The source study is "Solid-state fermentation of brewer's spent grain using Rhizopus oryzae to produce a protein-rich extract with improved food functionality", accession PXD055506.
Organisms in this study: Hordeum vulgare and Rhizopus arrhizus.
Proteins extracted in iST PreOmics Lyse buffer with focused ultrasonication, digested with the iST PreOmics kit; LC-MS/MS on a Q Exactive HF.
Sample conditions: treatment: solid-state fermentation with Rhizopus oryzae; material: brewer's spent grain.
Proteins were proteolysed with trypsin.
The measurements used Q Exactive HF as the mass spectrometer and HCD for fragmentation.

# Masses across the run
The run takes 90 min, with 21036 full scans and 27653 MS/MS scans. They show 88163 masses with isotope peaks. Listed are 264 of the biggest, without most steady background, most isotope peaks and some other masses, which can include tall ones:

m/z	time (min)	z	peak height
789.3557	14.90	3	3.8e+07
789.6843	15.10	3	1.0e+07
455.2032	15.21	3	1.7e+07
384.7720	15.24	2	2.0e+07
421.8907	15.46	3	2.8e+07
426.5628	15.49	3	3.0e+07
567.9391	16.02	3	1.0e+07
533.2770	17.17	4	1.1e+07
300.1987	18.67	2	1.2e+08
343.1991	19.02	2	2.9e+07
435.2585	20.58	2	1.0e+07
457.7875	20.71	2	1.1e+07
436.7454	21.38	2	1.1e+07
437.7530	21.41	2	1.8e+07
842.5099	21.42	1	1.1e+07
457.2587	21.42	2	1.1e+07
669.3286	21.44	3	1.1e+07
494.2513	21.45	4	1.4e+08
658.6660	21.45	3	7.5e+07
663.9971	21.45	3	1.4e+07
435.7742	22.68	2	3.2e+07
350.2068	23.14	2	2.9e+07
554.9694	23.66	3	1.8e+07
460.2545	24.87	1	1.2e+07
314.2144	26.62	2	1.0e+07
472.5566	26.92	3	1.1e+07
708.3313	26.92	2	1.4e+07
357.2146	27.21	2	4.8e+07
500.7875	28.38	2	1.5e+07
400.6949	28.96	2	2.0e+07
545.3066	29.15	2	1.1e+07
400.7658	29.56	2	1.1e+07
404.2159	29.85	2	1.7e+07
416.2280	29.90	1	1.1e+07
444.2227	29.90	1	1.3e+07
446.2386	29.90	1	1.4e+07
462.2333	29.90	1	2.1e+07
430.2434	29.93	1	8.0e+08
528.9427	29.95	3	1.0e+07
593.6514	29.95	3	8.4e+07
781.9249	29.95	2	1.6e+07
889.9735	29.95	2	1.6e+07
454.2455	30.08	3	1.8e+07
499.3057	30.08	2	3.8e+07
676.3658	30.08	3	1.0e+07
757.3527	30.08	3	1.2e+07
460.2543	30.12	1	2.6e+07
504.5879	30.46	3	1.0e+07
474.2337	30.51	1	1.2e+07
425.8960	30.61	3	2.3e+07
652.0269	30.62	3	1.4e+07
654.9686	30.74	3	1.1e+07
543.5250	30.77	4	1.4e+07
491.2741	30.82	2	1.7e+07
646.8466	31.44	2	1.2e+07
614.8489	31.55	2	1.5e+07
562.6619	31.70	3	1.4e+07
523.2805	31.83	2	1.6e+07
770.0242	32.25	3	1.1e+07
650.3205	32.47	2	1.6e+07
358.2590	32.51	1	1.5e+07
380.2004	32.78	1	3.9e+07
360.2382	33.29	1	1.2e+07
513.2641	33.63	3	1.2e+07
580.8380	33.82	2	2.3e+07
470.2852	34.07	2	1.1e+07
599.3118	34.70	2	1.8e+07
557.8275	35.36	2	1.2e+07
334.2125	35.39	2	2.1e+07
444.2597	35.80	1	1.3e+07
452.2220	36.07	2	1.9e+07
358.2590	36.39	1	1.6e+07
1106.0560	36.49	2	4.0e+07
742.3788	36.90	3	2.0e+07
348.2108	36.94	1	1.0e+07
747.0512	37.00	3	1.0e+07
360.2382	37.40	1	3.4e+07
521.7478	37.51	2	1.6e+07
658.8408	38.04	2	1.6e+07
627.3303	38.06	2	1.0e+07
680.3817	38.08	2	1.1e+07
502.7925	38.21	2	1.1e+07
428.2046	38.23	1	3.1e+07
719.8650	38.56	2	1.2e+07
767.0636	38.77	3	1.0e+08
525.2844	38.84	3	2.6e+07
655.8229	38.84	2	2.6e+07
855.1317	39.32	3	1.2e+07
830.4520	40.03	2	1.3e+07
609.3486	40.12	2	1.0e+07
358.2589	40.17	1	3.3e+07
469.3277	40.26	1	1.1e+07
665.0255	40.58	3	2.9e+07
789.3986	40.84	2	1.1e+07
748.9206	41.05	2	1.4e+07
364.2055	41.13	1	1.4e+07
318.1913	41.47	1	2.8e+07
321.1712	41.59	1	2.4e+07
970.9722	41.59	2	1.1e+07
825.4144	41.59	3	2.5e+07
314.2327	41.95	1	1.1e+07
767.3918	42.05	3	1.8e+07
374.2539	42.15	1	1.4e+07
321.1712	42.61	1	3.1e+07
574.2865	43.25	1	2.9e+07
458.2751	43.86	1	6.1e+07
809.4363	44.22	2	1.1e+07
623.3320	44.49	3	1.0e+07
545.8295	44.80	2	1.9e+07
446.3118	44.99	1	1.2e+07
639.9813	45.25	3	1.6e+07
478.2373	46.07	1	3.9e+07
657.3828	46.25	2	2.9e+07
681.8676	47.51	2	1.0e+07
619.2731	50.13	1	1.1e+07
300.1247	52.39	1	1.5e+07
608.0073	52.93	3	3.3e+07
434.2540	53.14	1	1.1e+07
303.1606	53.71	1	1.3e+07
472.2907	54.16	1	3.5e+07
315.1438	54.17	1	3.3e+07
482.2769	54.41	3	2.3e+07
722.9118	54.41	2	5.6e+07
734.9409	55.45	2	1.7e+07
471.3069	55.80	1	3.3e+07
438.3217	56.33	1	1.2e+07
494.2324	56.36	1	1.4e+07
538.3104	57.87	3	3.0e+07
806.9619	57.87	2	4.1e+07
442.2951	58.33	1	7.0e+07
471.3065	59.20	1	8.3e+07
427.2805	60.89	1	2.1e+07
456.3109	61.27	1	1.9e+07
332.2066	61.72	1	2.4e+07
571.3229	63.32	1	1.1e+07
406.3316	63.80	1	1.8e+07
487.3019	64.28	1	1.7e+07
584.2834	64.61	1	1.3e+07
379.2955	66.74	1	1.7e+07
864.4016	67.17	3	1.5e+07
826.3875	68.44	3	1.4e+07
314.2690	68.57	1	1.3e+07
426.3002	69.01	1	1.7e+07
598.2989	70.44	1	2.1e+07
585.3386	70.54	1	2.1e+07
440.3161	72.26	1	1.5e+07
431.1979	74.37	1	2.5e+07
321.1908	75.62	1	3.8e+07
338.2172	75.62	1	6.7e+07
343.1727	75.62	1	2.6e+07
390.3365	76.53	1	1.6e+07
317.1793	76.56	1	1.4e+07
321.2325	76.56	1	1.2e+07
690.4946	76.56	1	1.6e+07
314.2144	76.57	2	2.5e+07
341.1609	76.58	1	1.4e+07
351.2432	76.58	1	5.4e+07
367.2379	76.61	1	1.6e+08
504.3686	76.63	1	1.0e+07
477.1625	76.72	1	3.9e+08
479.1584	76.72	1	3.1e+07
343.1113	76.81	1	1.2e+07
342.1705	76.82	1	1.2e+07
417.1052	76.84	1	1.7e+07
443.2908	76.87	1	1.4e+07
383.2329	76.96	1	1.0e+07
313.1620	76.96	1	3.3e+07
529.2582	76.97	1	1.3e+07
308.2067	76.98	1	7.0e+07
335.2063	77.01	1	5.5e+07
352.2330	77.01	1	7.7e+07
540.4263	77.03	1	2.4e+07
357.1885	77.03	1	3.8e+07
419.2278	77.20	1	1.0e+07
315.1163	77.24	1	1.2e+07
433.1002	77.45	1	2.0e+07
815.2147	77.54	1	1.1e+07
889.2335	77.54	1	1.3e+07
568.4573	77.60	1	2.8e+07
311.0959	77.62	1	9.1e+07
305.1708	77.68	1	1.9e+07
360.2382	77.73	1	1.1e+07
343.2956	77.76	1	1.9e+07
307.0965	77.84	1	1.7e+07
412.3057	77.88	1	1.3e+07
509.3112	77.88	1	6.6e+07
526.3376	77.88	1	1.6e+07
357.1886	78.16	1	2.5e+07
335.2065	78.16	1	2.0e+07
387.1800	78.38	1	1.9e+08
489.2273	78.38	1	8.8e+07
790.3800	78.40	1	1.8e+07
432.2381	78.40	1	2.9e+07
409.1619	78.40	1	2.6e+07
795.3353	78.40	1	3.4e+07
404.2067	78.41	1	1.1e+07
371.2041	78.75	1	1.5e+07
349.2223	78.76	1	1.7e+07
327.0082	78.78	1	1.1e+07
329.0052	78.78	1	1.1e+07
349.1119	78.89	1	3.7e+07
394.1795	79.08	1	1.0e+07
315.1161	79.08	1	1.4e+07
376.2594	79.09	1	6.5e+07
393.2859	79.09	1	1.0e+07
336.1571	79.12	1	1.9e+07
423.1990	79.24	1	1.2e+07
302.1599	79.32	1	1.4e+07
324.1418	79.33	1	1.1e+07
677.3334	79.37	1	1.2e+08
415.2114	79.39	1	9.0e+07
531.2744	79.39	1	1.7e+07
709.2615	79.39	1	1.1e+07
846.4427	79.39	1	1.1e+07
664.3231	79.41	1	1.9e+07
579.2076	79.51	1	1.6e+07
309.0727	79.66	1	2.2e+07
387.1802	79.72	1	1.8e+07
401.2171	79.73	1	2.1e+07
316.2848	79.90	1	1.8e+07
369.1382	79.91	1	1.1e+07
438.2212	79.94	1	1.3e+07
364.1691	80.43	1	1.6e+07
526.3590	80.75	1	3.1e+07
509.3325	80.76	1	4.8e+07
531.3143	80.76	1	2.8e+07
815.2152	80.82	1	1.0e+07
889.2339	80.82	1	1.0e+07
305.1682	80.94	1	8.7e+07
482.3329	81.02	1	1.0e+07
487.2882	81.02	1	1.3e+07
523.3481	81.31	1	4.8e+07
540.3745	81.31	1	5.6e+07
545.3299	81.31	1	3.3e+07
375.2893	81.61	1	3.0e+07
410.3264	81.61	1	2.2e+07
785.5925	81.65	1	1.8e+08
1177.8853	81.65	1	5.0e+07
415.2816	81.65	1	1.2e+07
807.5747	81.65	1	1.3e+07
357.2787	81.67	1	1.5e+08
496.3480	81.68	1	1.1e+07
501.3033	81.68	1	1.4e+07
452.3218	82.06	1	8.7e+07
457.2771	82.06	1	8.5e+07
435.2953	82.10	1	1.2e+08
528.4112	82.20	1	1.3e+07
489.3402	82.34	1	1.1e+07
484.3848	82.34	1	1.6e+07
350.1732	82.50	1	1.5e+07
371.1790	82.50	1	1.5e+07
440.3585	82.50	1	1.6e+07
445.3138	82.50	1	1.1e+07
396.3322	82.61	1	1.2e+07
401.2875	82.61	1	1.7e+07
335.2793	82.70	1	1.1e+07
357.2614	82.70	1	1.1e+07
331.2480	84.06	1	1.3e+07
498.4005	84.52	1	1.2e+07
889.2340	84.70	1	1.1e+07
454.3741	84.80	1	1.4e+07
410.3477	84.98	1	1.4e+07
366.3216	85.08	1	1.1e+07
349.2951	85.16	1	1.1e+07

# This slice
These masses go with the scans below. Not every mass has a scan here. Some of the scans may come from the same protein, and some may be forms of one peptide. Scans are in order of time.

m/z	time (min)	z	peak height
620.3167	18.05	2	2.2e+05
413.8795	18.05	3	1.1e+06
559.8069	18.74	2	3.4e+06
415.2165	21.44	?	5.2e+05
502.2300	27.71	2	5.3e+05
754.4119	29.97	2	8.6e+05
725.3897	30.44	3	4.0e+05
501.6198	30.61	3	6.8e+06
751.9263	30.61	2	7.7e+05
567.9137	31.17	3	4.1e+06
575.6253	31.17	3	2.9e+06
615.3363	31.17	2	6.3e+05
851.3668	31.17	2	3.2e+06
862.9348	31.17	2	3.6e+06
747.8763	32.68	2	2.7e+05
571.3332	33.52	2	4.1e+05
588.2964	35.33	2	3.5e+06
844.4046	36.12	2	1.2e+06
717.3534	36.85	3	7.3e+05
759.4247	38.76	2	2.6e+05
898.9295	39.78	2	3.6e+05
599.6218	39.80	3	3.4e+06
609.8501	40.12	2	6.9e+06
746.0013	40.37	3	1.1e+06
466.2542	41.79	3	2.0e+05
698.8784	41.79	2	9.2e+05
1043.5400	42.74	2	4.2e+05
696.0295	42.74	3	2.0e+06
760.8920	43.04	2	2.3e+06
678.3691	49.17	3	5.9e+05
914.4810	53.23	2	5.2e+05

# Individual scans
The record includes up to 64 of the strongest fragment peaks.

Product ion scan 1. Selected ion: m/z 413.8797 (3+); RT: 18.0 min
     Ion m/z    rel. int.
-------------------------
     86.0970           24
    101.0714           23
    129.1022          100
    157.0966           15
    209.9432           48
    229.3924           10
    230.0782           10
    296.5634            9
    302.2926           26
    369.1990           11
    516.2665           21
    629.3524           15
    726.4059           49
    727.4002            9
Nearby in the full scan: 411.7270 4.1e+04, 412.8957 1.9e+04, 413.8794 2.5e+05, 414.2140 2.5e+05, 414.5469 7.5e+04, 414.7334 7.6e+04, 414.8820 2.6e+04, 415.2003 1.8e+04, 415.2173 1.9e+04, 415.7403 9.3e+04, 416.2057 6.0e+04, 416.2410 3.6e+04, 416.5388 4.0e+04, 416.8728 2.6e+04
Matches:
1. GVDNQPLFHGR (very high, 99%)
Annotation: 86.0970 (imm. L/I) | 101.0714 (imm. Q) | 129.1022 (a2) | 157.0966 (b2) | 230.0782 (int(DN)) | 369.1990 (y3) | 516.2665 (y4) | 629.3524 (y5) | 726.4059 (y6)

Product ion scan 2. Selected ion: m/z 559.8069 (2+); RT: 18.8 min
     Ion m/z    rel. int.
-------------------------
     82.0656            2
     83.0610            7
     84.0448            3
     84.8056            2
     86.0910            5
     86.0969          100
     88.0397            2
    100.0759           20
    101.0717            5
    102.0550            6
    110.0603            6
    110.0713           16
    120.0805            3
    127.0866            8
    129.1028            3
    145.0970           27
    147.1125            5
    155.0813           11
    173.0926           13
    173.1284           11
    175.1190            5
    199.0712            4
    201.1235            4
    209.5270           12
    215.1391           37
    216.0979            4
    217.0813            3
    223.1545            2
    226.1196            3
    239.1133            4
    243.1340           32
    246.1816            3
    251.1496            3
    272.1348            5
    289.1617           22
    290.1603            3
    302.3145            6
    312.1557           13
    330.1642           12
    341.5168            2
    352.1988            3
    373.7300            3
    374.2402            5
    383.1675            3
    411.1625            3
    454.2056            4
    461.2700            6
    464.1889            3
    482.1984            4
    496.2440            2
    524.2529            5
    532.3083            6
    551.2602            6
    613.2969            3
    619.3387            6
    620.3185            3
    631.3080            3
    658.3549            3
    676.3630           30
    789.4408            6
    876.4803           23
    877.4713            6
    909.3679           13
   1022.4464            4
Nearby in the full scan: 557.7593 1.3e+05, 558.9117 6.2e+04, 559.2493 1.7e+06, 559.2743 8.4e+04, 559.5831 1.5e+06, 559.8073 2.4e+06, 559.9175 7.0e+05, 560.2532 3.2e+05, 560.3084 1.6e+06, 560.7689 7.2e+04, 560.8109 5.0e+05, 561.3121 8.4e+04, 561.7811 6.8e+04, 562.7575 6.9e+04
Matches:
1. IESLGSASGAVK (very high, 99%)
Annotation: 84.0448 (imm. E-H2O) | 86.0969 (imm. L/I) | 102.0550 (imm. E) | 129.1028 (y1-H2O) | 147.1125 (y1) | 173.1284 (int(SL-CO)) | 199.0712 (int(ES-H2O)) | 201.1235 (int(SL)) | 215.1391 (a2) | 216.0979 (int(GSA)) | 217.0813 (int(ES)) | 243.1340 (b2) | 246.1816 (y2) | 312.1557 (b3-H2O) | 330.1642 (b3) | 374.2402 (y4) | 461.2700 (y5) | 532.3083 (y6) | 619.3387 (y7) | 658.3549 (y8-H2O) | 676.3630 (y8) | 789.4408 (y9) | 876.4803 (y10)

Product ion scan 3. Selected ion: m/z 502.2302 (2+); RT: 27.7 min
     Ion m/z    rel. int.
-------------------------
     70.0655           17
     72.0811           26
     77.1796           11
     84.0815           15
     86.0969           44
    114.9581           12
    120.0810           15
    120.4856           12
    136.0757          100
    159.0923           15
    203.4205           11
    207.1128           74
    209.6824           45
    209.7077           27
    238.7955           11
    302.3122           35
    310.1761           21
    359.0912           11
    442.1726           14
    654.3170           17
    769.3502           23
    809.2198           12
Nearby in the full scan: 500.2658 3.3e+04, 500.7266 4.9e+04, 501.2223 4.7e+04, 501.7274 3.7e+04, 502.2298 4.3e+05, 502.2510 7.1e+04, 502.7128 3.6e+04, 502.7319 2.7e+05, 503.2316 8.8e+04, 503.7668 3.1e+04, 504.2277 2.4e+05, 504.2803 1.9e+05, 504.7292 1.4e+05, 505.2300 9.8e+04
Matches:
1. AYDWSAYK (high, 90%)
Annotation: 84.0815 (imm. K-NH3) | 136.0757 (imm. Y) | 159.0923 (imm. W) | 207.1128 (a2) | 310.1761 (y2) | 654.3170 (y5) | 769.3502 (y6)

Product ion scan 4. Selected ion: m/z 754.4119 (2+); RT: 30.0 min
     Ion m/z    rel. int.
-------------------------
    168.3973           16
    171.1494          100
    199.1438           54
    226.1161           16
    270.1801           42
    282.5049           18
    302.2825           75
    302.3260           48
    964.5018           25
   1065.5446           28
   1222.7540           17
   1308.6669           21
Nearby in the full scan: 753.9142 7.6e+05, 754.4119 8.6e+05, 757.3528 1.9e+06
Matches:
1. VVAATTAQIQEFTK picked at isotope +1 (high, 90%)
Annotation: 171.1494 (a2) | 199.1438 (b2) | 270.1801 (b3) | 964.5018 (y8) | 1065.5446 (y9) | 1308.6669 (y12)

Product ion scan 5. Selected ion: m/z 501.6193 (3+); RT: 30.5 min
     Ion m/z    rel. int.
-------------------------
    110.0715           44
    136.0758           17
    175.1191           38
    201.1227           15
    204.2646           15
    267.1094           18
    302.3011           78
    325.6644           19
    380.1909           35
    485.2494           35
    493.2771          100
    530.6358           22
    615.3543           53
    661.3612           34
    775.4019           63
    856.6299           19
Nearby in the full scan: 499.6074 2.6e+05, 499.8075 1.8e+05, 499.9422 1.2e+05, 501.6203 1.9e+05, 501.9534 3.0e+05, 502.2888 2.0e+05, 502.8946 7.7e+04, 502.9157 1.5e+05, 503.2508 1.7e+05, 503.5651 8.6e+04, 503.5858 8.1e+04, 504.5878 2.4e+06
Matches:
1. HEILPANLLQAQR (very high, 99%)
Annotation: 110.0715 (imm. H) | 175.1191 (y1) | 267.1094 (b2) | 380.1909 (b3) | 485.2494 (y4-NH3) | 493.2771 (b4) | 615.3543 (y5) | 661.3612 (b6) | 775.4019 (b7)

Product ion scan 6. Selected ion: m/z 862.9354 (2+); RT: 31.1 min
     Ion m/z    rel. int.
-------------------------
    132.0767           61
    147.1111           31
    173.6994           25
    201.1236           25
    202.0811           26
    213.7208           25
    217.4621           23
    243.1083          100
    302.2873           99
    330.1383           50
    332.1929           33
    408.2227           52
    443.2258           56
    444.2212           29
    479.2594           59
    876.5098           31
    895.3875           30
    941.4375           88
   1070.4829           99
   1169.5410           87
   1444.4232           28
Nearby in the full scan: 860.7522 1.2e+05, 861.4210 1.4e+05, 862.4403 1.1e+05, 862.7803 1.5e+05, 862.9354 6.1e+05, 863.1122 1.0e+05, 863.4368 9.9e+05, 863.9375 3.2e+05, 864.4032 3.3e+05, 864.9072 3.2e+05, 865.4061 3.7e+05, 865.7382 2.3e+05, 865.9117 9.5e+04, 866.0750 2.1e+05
Matches:
1. LSNQLVEGQNYANFK (very high, 99%)
Annotation: 147.1111 (y1) | 201.1236 (b2) | 202.0811 (int(SN)) | 243.1083 (int(NQ)) | 330.1383 (int(SNQ)) | 408.2227 (y3) | 443.2258 (b4) | 479.2594 (y4) | 941.4375 (y8) | 1070.4829 (y9) | 1169.5410 (y10)

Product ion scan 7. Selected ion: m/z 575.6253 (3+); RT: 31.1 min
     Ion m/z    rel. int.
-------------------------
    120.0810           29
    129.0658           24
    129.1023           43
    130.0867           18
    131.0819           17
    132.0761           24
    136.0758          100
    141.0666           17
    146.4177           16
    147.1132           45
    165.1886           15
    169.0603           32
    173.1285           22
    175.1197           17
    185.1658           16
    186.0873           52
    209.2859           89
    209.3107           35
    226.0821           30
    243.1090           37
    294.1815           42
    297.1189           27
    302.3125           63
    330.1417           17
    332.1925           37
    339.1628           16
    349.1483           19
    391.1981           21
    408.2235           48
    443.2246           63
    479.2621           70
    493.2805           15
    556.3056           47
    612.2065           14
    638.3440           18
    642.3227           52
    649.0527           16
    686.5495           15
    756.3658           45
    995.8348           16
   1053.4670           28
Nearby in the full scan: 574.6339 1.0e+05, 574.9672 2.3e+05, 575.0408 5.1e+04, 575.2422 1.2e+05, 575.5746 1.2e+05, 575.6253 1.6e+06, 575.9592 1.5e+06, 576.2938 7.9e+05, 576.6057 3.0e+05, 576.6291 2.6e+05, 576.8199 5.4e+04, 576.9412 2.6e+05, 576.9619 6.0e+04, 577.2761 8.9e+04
Same neutral mass as scan 6, in a different charge state and at about the same time. Shared peaks include that scan's b4, y1, y3 and y4.
Matches:
1. LSNQLVEGQNYANFK (very high, 99%)
Annotation: 120.0810 (imm. F) | 129.1023 (y1-H2O) | 130.0867 (y1-NH3) | 136.0758 (imm. Y) | 147.1132 (y1) | 173.1285 (a2) | 186.0873 (int(GQ)) | 243.1090 (int(NQ)) | 294.1815 (y2) | 330.1417 (int(SNQ)) | 349.1483 (int(NYA)) | 391.1981 (y3-NH3) | 408.2235 (y3) | 443.2246 (b4) | 479.2621 (y4) | 556.3056 (b5) | 638.3440 (b6-NH3) | 642.3227 (y5) | 756.3658 (y6) | 1053.4670 (y9-NH3)

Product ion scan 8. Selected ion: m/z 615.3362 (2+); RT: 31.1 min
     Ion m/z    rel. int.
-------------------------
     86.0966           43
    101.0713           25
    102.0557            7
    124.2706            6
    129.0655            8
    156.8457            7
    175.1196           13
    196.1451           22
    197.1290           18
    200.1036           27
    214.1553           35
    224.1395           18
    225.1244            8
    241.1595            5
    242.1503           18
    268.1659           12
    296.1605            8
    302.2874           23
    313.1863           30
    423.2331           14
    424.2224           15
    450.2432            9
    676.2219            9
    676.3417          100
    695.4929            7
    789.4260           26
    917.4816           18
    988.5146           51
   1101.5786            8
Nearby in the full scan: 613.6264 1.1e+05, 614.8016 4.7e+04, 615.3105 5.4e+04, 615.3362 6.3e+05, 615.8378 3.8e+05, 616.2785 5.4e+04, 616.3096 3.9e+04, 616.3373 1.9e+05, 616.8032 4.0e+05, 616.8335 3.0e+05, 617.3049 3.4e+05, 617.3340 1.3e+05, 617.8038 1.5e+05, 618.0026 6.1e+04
Matches:
1. QLAQIPEQFR (very high, 99%)
Annotation: 86.0966 (imm. L/I) | 101.0713 (a1) | 102.0557 (imm. E) | 175.1196 (y1) | 200.1036 (int(AQ)) | 214.1553 (a2) | 224.1395 (b2-H2O) | 225.1244 (b2-NH3) | 242.1503 (b2) | 296.1605 (b3-NH3) | 313.1863 (b3) | 423.2331 (b4-H2O) | 424.2224 (b4-NH3) | 450.2432 (y3) | 676.3417 (y5) | 789.4260 (y6) | 917.4816 (y7) | 988.5146 (y8)

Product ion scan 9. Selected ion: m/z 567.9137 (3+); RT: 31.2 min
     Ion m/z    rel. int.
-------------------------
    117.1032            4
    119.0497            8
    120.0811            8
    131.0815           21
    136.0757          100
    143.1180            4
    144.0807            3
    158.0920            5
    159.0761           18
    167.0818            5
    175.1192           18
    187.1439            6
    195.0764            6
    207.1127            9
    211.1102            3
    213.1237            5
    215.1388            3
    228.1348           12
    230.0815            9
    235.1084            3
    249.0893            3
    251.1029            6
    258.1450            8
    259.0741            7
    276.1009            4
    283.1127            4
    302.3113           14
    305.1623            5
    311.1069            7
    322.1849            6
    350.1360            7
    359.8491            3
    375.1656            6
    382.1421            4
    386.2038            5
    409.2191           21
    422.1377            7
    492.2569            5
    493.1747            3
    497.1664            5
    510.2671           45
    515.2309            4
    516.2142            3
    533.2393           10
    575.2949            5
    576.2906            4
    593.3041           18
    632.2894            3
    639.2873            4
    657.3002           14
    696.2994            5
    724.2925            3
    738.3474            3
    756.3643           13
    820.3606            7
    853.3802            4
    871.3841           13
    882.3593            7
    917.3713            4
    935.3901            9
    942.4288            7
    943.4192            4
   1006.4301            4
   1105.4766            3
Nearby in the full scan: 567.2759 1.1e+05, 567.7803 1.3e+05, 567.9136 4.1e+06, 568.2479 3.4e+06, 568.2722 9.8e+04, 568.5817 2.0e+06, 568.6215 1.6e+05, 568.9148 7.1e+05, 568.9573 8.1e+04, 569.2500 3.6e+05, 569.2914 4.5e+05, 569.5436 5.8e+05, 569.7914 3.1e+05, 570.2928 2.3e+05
Matches:
1. SAVQM[Oxidation]YADYM[Oxidation]TSFR (very high, 99%)
Annotation: 120.0811 (imm. F) | 131.0815 (a2) | 136.0757 (imm. Y) | 158.0920 (y1-NH3) | 159.0761 (b2) | 175.1192 (y1) | 207.1127 (int(YA-CO)) | 228.1348 (int(VQ)) | 235.1084 (int(YA)) | 249.0893 (int(M[Oxidation]T)) | 258.1450 (b3) | 276.1009 (int(QM[Oxidation])) | 283.1127 (int(M[Oxidation]Y-CO)) | 305.1623 (y2-NH3) | 311.1069 (int(M[Oxidation]Y)) | 322.1849 (y2) | 350.1360 (int(YAD)) | 382.1421 (int(M[Oxidation]YA)) | 386.2038 (b4) | 409.2191 (y3) | 492.2569 (y4-H2O) | 497.1664 (int(M[Oxidation]YAD)) | 510.2671 (y4) | 515.2309 (b5-H2O) | 516.2142 (b5-NH3) | 533.2393 (b5) | 593.3041 (y5-CH4SO) | 639.2873 (y5-H2O) | 657.3002 (y5) | 696.2994 (b6) | 756.3643 (y6-CH4SO) | 820.3606 (y6) | 882.3593 (b8) | 917.3713 (y7-H2O) | 935.3901 (y7) | 942.4288 (y8-CH4SO) | 1006.4301 (y8)

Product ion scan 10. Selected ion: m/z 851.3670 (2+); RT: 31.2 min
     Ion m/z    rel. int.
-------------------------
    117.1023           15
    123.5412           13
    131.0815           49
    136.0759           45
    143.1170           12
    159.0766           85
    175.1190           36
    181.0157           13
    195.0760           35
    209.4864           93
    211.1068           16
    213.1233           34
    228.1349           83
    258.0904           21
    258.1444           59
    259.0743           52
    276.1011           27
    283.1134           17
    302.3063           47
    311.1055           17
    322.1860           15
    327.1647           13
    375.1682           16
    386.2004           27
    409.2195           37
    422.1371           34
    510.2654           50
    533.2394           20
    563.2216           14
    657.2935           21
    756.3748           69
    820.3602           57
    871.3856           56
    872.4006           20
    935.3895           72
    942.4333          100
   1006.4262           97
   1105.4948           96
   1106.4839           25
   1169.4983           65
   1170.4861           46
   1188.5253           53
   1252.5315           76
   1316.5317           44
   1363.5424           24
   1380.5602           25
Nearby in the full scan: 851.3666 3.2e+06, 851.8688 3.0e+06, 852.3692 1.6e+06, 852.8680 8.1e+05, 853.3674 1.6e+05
Same neutral mass as scan 9, in a different charge state and at about the same time. The peaks in common include that scan's y1, y2, y3, y4, y5, y6, y7 and y8.
Matches:
1. SAVQM[Oxidation]YADYM[Oxidation]TSFR (very high, 99%)
Annotation: 131.0815 (a2) | 136.0759 (imm. Y) | 159.0766 (b2) | 175.1190 (y1) | 228.1349 (int(VQ)) | 258.1444 (b3) | 276.1011 (int(QM[Oxidation])) | 311.1055 (int(M[Oxidation]Y)) | 322.1860 (y2) | 375.1682 (int(VQM[Oxidation])) | 386.2004 (b4) | 409.2195 (y3) | 510.2654 (y4) | 533.2394 (b5) | 657.2935 (y5) | 820.3602 (y6) | 935.3895 (y7) | 942.4333 (y8-CH4SO) | 1006.4262 (y8) | 1105.4948 (y9-CH4SO) | 1169.4983 (y9) | 1252.5315 (y10-CH4SO) | 1316.5317 (y10) | 1380.5602 (b12)

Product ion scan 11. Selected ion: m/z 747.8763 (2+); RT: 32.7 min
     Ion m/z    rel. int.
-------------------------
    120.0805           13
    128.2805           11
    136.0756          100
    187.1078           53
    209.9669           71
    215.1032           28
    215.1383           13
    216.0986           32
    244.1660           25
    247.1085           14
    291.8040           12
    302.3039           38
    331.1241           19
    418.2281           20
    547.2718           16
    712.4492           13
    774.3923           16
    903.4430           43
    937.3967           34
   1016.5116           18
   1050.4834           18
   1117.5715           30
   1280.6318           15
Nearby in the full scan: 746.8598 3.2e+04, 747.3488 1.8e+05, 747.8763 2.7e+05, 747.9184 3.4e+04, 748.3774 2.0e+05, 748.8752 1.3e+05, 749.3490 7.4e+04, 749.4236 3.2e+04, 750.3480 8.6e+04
Matches:
1. DVYTLEQVESSPK (high, 90%)
Annotation: 136.0756 (imm. Y) | 187.1078 (a2) | 215.1032 (b2) | 215.1383 (int(TL)) | 244.1660 (y2) | 418.2281 (y4) | 547.2718 (y5) | 774.3923 (y7) | 903.4430 (y8) | 1016.5116 (y9) | 1117.5715 (y10) | 1280.6318 (y11)

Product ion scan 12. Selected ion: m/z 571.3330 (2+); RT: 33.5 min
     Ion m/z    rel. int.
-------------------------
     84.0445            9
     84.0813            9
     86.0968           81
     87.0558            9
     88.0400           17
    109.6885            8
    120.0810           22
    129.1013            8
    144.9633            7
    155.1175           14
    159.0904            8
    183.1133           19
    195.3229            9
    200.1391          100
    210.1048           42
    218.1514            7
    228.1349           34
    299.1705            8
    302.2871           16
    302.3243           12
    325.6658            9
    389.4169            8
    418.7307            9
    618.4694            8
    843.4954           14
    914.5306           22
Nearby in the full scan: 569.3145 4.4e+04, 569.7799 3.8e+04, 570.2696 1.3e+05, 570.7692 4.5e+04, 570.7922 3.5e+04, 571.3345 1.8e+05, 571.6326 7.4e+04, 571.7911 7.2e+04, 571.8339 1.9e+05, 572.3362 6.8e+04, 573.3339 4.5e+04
Matches:
1. NLAGLNLVEAK (moderate, 65%)
Annotation: 84.0445 (imm. E-H2O) | 84.0813 (imm. K-NH3) | 86.0968 (imm. L/I) | 87.0558 (a1) | 129.1013 (y1-H2O) | 200.1391 (a2) | 218.1514 (y2) | 228.1349 (b2) | 299.1705 (b3) | 843.4954 (y8) | 914.5306 (y9)

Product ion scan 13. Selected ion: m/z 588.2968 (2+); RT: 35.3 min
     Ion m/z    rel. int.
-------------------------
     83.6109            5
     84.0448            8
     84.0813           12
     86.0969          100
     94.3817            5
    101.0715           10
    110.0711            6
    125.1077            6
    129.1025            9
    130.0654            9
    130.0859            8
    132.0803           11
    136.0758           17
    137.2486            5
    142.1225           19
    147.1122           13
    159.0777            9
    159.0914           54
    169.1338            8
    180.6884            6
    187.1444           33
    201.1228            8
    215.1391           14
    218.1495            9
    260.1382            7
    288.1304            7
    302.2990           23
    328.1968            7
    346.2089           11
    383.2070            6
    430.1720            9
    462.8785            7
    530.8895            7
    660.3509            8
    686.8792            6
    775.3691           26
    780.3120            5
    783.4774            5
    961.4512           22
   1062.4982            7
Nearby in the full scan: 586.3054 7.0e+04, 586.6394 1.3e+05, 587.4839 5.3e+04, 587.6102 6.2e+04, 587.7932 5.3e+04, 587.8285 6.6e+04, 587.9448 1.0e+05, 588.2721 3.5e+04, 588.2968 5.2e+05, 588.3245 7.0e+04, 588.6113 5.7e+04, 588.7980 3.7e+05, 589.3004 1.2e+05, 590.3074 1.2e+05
Matches:
1. LTWDQWQAK (very high, 99%)
Annotation: 84.0448 (imm. Q-NH3) | 84.0813 (imm. K-NH3) | 86.0969 (imm. L/I) | 101.0715 (imm. Q) | 129.1025 (y1-H2O) | 130.0859 (y1-NH3) | 147.1122 (y1) | 159.0914 (imm. W) | 187.1444 (a2) | 201.1228 (y2-NH3) | 215.1391 (b2) | 218.1495 (y2) | 328.1968 (y3-H2O) | 346.2089 (y3) | 383.2070 (b3-H2O) | 430.1720 (int(WDQ)) | 660.3509 (y5) | 775.3691 (y6) | 961.4512 (y7) | 1062.4982 (y8)

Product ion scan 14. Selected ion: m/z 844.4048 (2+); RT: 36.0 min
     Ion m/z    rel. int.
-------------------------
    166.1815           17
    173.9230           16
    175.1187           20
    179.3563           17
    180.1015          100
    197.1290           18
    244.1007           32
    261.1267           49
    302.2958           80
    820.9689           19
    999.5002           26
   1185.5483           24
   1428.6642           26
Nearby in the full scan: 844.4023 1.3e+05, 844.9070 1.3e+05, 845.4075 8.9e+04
Matches:
1. LM[Oxidation]LEDAGVNYEYVR (high, 90%)
Annotation: 175.1187 (y1) | 197.1290 (b2-CH4SO) | 261.1267 (b2) | 999.5002 (y8) | 1185.5483 (y10)

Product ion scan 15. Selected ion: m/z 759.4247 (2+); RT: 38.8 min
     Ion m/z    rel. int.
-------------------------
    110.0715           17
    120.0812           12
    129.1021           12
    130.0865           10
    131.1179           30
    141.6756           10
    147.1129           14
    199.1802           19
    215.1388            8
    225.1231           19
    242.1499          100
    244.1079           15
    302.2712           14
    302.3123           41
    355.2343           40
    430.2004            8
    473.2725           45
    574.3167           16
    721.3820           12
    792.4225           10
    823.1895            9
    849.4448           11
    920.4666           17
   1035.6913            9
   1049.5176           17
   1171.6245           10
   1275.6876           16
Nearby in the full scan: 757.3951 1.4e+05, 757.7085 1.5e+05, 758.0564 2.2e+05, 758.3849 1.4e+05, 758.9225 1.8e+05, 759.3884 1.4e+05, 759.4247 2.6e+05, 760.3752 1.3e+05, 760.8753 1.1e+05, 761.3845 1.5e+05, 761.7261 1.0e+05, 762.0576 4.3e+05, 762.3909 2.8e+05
Matches:
1. IQLIEAGAFTPTAGK picked at isotope +1 (very high, 99%)
Annotation: 120.0812 (imm. F) | 129.1021 (y1-H2O) | 130.0865 (y1-NH3) | 147.1129 (y1) | 225.1231 (b2-NH3) | 242.1499 (b2) | 355.2343 (b3) | 473.2725 (y5) | 574.3167 (y6) | 721.3820 (y7) | 792.4225 (y8) | 849.4448 (y9) | 920.4666 (y10) | 1049.5176 (y11) | 1275.6876 (y13)

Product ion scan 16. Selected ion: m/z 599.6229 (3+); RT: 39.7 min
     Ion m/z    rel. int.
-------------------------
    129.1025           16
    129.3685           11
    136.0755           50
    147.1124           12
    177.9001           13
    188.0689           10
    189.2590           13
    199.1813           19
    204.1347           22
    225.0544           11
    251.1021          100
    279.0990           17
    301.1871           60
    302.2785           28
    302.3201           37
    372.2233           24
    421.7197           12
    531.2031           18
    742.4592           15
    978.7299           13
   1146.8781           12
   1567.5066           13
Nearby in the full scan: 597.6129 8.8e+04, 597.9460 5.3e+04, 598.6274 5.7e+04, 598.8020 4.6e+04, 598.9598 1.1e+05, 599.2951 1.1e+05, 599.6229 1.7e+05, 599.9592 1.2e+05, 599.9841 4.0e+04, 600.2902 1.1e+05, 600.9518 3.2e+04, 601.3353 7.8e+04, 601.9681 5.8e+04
Matches:
1. DYFGAHTYELLDAPGK (high, 90%)
Annotation: 129.1025 (y1-H2O) | 136.0755 (imm. Y) | 147.1124 (y1) | 204.1347 (y2) | 251.1021 (a2) | 279.0990 (b2) | 301.1871 (y3) | 372.2233 (y4)

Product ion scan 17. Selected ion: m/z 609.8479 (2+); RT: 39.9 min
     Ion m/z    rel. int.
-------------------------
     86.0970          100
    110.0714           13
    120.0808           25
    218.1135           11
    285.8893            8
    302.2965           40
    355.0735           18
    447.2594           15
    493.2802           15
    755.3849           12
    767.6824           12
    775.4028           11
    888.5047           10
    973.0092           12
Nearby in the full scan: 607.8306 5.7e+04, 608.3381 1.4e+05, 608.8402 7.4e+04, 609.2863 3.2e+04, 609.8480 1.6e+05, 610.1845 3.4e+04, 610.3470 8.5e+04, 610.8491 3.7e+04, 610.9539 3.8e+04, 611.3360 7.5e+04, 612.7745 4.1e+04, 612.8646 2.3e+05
Matches:
1. HEILPANLLQA (moderate, 75%)
Annotation: 86.0970 (imm. L/I) | 110.0714 (imm. H) | 218.1135 (y2) | 493.2802 (b4) | 775.4028 (b7) | 888.5047 (b8)

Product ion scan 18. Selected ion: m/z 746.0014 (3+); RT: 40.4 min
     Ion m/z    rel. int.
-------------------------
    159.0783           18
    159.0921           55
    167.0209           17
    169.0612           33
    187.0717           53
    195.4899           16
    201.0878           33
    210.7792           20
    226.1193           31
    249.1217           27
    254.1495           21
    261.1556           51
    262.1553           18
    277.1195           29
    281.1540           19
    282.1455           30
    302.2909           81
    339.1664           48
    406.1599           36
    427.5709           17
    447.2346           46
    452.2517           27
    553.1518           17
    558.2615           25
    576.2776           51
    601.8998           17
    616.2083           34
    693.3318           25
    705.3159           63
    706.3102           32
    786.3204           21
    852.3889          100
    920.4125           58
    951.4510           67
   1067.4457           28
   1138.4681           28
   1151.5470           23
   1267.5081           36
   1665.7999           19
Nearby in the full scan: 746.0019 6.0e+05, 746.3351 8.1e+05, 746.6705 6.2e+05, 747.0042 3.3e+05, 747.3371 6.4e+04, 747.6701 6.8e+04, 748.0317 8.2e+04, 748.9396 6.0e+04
Matches:
1. EGLGLSHDEM[Oxidation]AEVFEEWNK (high, 90%)
Annotation: 159.0783 (a2) | 159.0921 (imm. W) | 169.0612 (b2-H2O) | 187.0717 (b2) | 201.0878 (int(AE)) | 249.1217 (int(FE-CO)) | 261.1556 (y2) | 277.1195 (int(FE)) | 282.1455 (b3-H2O) | 339.1664 (b4-H2O) | 406.1599 (int(FEE)) | 447.2346 (y3) | 452.2517 (b5-H2O) | 558.2615 (y4-H2O) | 576.2776 (y4) | 705.3159 (y5) | 852.3889 (y6) | 920.4125 (b9-H2O) | 951.4510 (y7) | 1067.4457 (b10-H2O) | 1151.5470 (y9)

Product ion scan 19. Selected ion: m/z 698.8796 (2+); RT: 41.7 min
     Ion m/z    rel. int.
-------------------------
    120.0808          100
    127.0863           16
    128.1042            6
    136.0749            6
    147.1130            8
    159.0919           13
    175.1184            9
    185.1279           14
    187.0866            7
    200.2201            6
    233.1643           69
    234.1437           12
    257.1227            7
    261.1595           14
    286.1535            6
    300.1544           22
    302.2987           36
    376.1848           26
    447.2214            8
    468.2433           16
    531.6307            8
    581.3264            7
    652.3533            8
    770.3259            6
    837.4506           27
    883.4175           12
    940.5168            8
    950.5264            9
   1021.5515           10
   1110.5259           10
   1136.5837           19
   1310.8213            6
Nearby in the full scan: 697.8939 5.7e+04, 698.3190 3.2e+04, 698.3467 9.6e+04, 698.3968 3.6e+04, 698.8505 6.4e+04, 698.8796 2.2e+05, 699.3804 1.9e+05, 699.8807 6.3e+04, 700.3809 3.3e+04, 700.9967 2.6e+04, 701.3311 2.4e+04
Matches:
1. FIDALGQALYASK (very high, 99%)
Annotation: 120.0808 (imm. F) | 136.0749 (imm. Y) | 147.1130 (y1) | 185.1279 (int(AL)) | 233.1643 (a2) | 234.1437 (y2) | 257.1227 (int(GQA)) | 261.1595 (b2) | 300.1544 (int(IDA)) | 376.1848 (b3) | 447.2214 (b4) | 468.2433 (y4) | 581.3264 (y5) | 837.4506 (y8) | 950.5264 (y9) | 1136.5837 (y11)

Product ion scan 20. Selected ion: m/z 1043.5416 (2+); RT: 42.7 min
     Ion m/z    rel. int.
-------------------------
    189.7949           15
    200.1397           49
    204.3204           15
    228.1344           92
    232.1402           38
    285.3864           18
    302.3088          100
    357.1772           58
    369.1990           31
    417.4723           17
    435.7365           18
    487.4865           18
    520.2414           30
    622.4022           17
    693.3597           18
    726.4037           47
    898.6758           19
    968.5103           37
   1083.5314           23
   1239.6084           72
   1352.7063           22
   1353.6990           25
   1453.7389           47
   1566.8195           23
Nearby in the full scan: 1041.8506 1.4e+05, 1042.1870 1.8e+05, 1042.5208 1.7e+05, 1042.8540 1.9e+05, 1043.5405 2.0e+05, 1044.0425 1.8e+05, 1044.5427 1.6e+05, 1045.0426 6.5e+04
Matches:
1. NIEYLTLGVDNQPLFHGR (very high, 99%)
Annotation: 200.1397 (a2) | 228.1344 (b2) | 232.1402 (y2) | 357.1772 (b3) | 369.1990 (y3) | 520.2414 (b4) | 726.4037 (y6) | 968.5103 (y8) | 1083.5314 (y9) | 1352.7063 (y12) | 1353.6990 (y12 M+1) | 1453.7389 (y13)

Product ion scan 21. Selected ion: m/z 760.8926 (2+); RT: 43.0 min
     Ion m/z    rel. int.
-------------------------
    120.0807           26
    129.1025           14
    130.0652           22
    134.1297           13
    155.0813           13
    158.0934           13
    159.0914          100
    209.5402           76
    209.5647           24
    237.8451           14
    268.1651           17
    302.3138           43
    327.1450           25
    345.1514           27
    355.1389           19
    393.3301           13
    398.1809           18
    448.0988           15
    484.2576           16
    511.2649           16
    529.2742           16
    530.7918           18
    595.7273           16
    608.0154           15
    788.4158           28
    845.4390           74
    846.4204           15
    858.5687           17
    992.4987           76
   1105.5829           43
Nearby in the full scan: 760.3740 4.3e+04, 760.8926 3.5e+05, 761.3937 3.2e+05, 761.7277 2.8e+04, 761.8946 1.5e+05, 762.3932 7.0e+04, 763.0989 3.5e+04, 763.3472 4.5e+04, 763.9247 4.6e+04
Matches:
1. WGTALFGGNEEVLK (high, 90%)
Annotation: 120.0807 (imm. F) | 129.1025 (y1-H2O) | 159.0914 (imm. W) | 327.1450 (b3-H2O) | 345.1514 (b3) | 398.1809 (b4-H2O) | 511.2649 (b5-H2O) | 529.2742 (b5) | 788.4158 (y7) | 845.4390 (y8) | 992.4987 (y9) | 1105.5829 (y10)

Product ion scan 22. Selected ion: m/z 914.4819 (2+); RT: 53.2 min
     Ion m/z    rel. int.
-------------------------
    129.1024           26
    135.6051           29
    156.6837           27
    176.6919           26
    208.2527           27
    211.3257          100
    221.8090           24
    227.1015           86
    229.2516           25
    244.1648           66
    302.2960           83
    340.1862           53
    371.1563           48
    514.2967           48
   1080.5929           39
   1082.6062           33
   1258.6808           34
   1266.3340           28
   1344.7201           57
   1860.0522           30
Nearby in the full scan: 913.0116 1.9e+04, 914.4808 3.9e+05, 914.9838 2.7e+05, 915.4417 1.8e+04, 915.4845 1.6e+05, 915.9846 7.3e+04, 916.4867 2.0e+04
Matches:
1. SGPEISIEM[Oxidation]ILQAAQPK (high, 90%)
Annotation: 129.1024 (y1-H2O) | 244.1648 (y2) | 340.1862 (int(PEI)) | 371.1563 (b4) | 514.2967 (y5) | 1344.7201 (y12)

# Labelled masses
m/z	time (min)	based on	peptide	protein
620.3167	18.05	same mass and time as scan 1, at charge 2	GVDNQPLFHGR	BMY1
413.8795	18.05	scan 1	GVDNQPLFHGR	BMY1
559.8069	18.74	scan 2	IESLGSASGAVK	Peptidyl-prolyl cis-trans isomerase (A0A9P7C6A5)
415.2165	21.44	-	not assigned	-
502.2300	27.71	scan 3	AYDWSAYK	BMY1
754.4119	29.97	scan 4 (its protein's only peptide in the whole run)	VVAATTAQIQEFTK picked at isotope +1	Lipase (P61872) (rests on one peptide)
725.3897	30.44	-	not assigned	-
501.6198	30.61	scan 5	HEILPANLLQAQR	6-phosphogluconate dehydrogenase, decarboxylating (A0A9P6YCP7)
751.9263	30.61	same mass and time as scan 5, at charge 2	HEILPANLLQAQR	6-phosphogluconate dehydrogenase, decarboxylating (A0A9P6YCP7)
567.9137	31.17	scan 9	SAVQM[Oxidation]YADYM[Oxidation]TSFR	BMY1
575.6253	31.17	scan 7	LSNQLVEGQNYANFK	a variant or close relative of BMY1
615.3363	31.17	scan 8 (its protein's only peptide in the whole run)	QLAQIPEQFR	Bifunctional inhibitor/plant lipid transfer protein/seed storage helical domain-containing protein (A0A8I6Z5Z3) (rests on one peptide)
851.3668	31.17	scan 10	SAVQM[Oxidation]YADYM[Oxidation]TSFR	BMY1
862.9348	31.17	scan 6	LSNQLVEGQNYANFK	a variant or close relative of BMY1
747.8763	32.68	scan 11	DVYTLEQVESSPK	propanoyl-CoA C-acyltransferase (A0A9P6YEF8)
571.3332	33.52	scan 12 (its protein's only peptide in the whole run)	NLAGLNLVEAK (uncertain)	ubiquitinyl hydrolase 1 (A0A9P6XAK1), if the peptide is right (rests on one peptide)
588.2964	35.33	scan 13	LTWDQWQAK	Glutathione S-transferase (A0A9P6XYL7)
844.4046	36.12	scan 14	LM[Oxidation]LEDAGVNYEYVR	Glutathione S-transferase (A0A9P6XYL7)
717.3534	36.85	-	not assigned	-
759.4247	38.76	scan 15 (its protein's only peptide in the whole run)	IQLIEAGAFTPTAGK picked at isotope +1	PCI domain-containing protein (A0A9P7CEU5) (rests on one peptide)
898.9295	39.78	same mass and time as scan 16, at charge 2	DYFGAHTYELLDAPGK	6-phosphogluconate dehydrogenase, decarboxylating (A0A9P6YCP7)
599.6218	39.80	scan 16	DYFGAHTYELLDAPGK	6-phosphogluconate dehydrogenase, decarboxylating (A0A9P6YCP7)
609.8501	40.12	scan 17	HEILPANLLQA (uncertain)	6-phosphogluconate dehydrogenase, decarboxylating (A0A9P6YCP7), if the peptide is right
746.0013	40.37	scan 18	EGLGLSHDEM[Oxidation]AEVFEEWNK	6-phosphogluconate dehydrogenase, decarboxylating (A0A9P6YCP7)
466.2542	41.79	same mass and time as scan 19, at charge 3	FIDALGQALYASK	6-phosphogluconate dehydrogenase, decarboxylating (A0A9P6YCP7)
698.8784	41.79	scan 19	FIDALGQALYASK	6-phosphogluconate dehydrogenase, decarboxylating (A0A9P6YCP7)
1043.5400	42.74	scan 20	NIEYLTLGVDNQPLFHGR	BMY1
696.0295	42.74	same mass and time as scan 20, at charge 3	NIEYLTLGVDNQPLFHGR	BMY1
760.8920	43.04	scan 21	WGTALFGGNEEVLK	Glutathione S-transferase (A0A9P6XYL7)
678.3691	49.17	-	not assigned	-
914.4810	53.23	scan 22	SGPEISIEM[Oxidation]ILQAAQPK	BMY1

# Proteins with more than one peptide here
- Scans 1, 3, 6, 7, 9, 10, 20 and 22: 6 peptides of Beta-amylase (BMY1, P16098, Hordeum vulgare) or of its close relatives.
- Scans 5, 16, 18 and 19: 4 peptides of 6-phosphogluconate dehydrogenase, decarboxylating (G6F51_005680, A0A9P6YCP7). These scans cover residues 209-227, 321-333 and 437-465 of its 485 residues. Scan 17 may belong here too.
- Scans 13, 14 and 21: 3 peptides of Glutathione S-transferase (G6F51_011640, A0A9P6XYL7). These scans cover residues 30-52 and 118-131 of its 217 residues.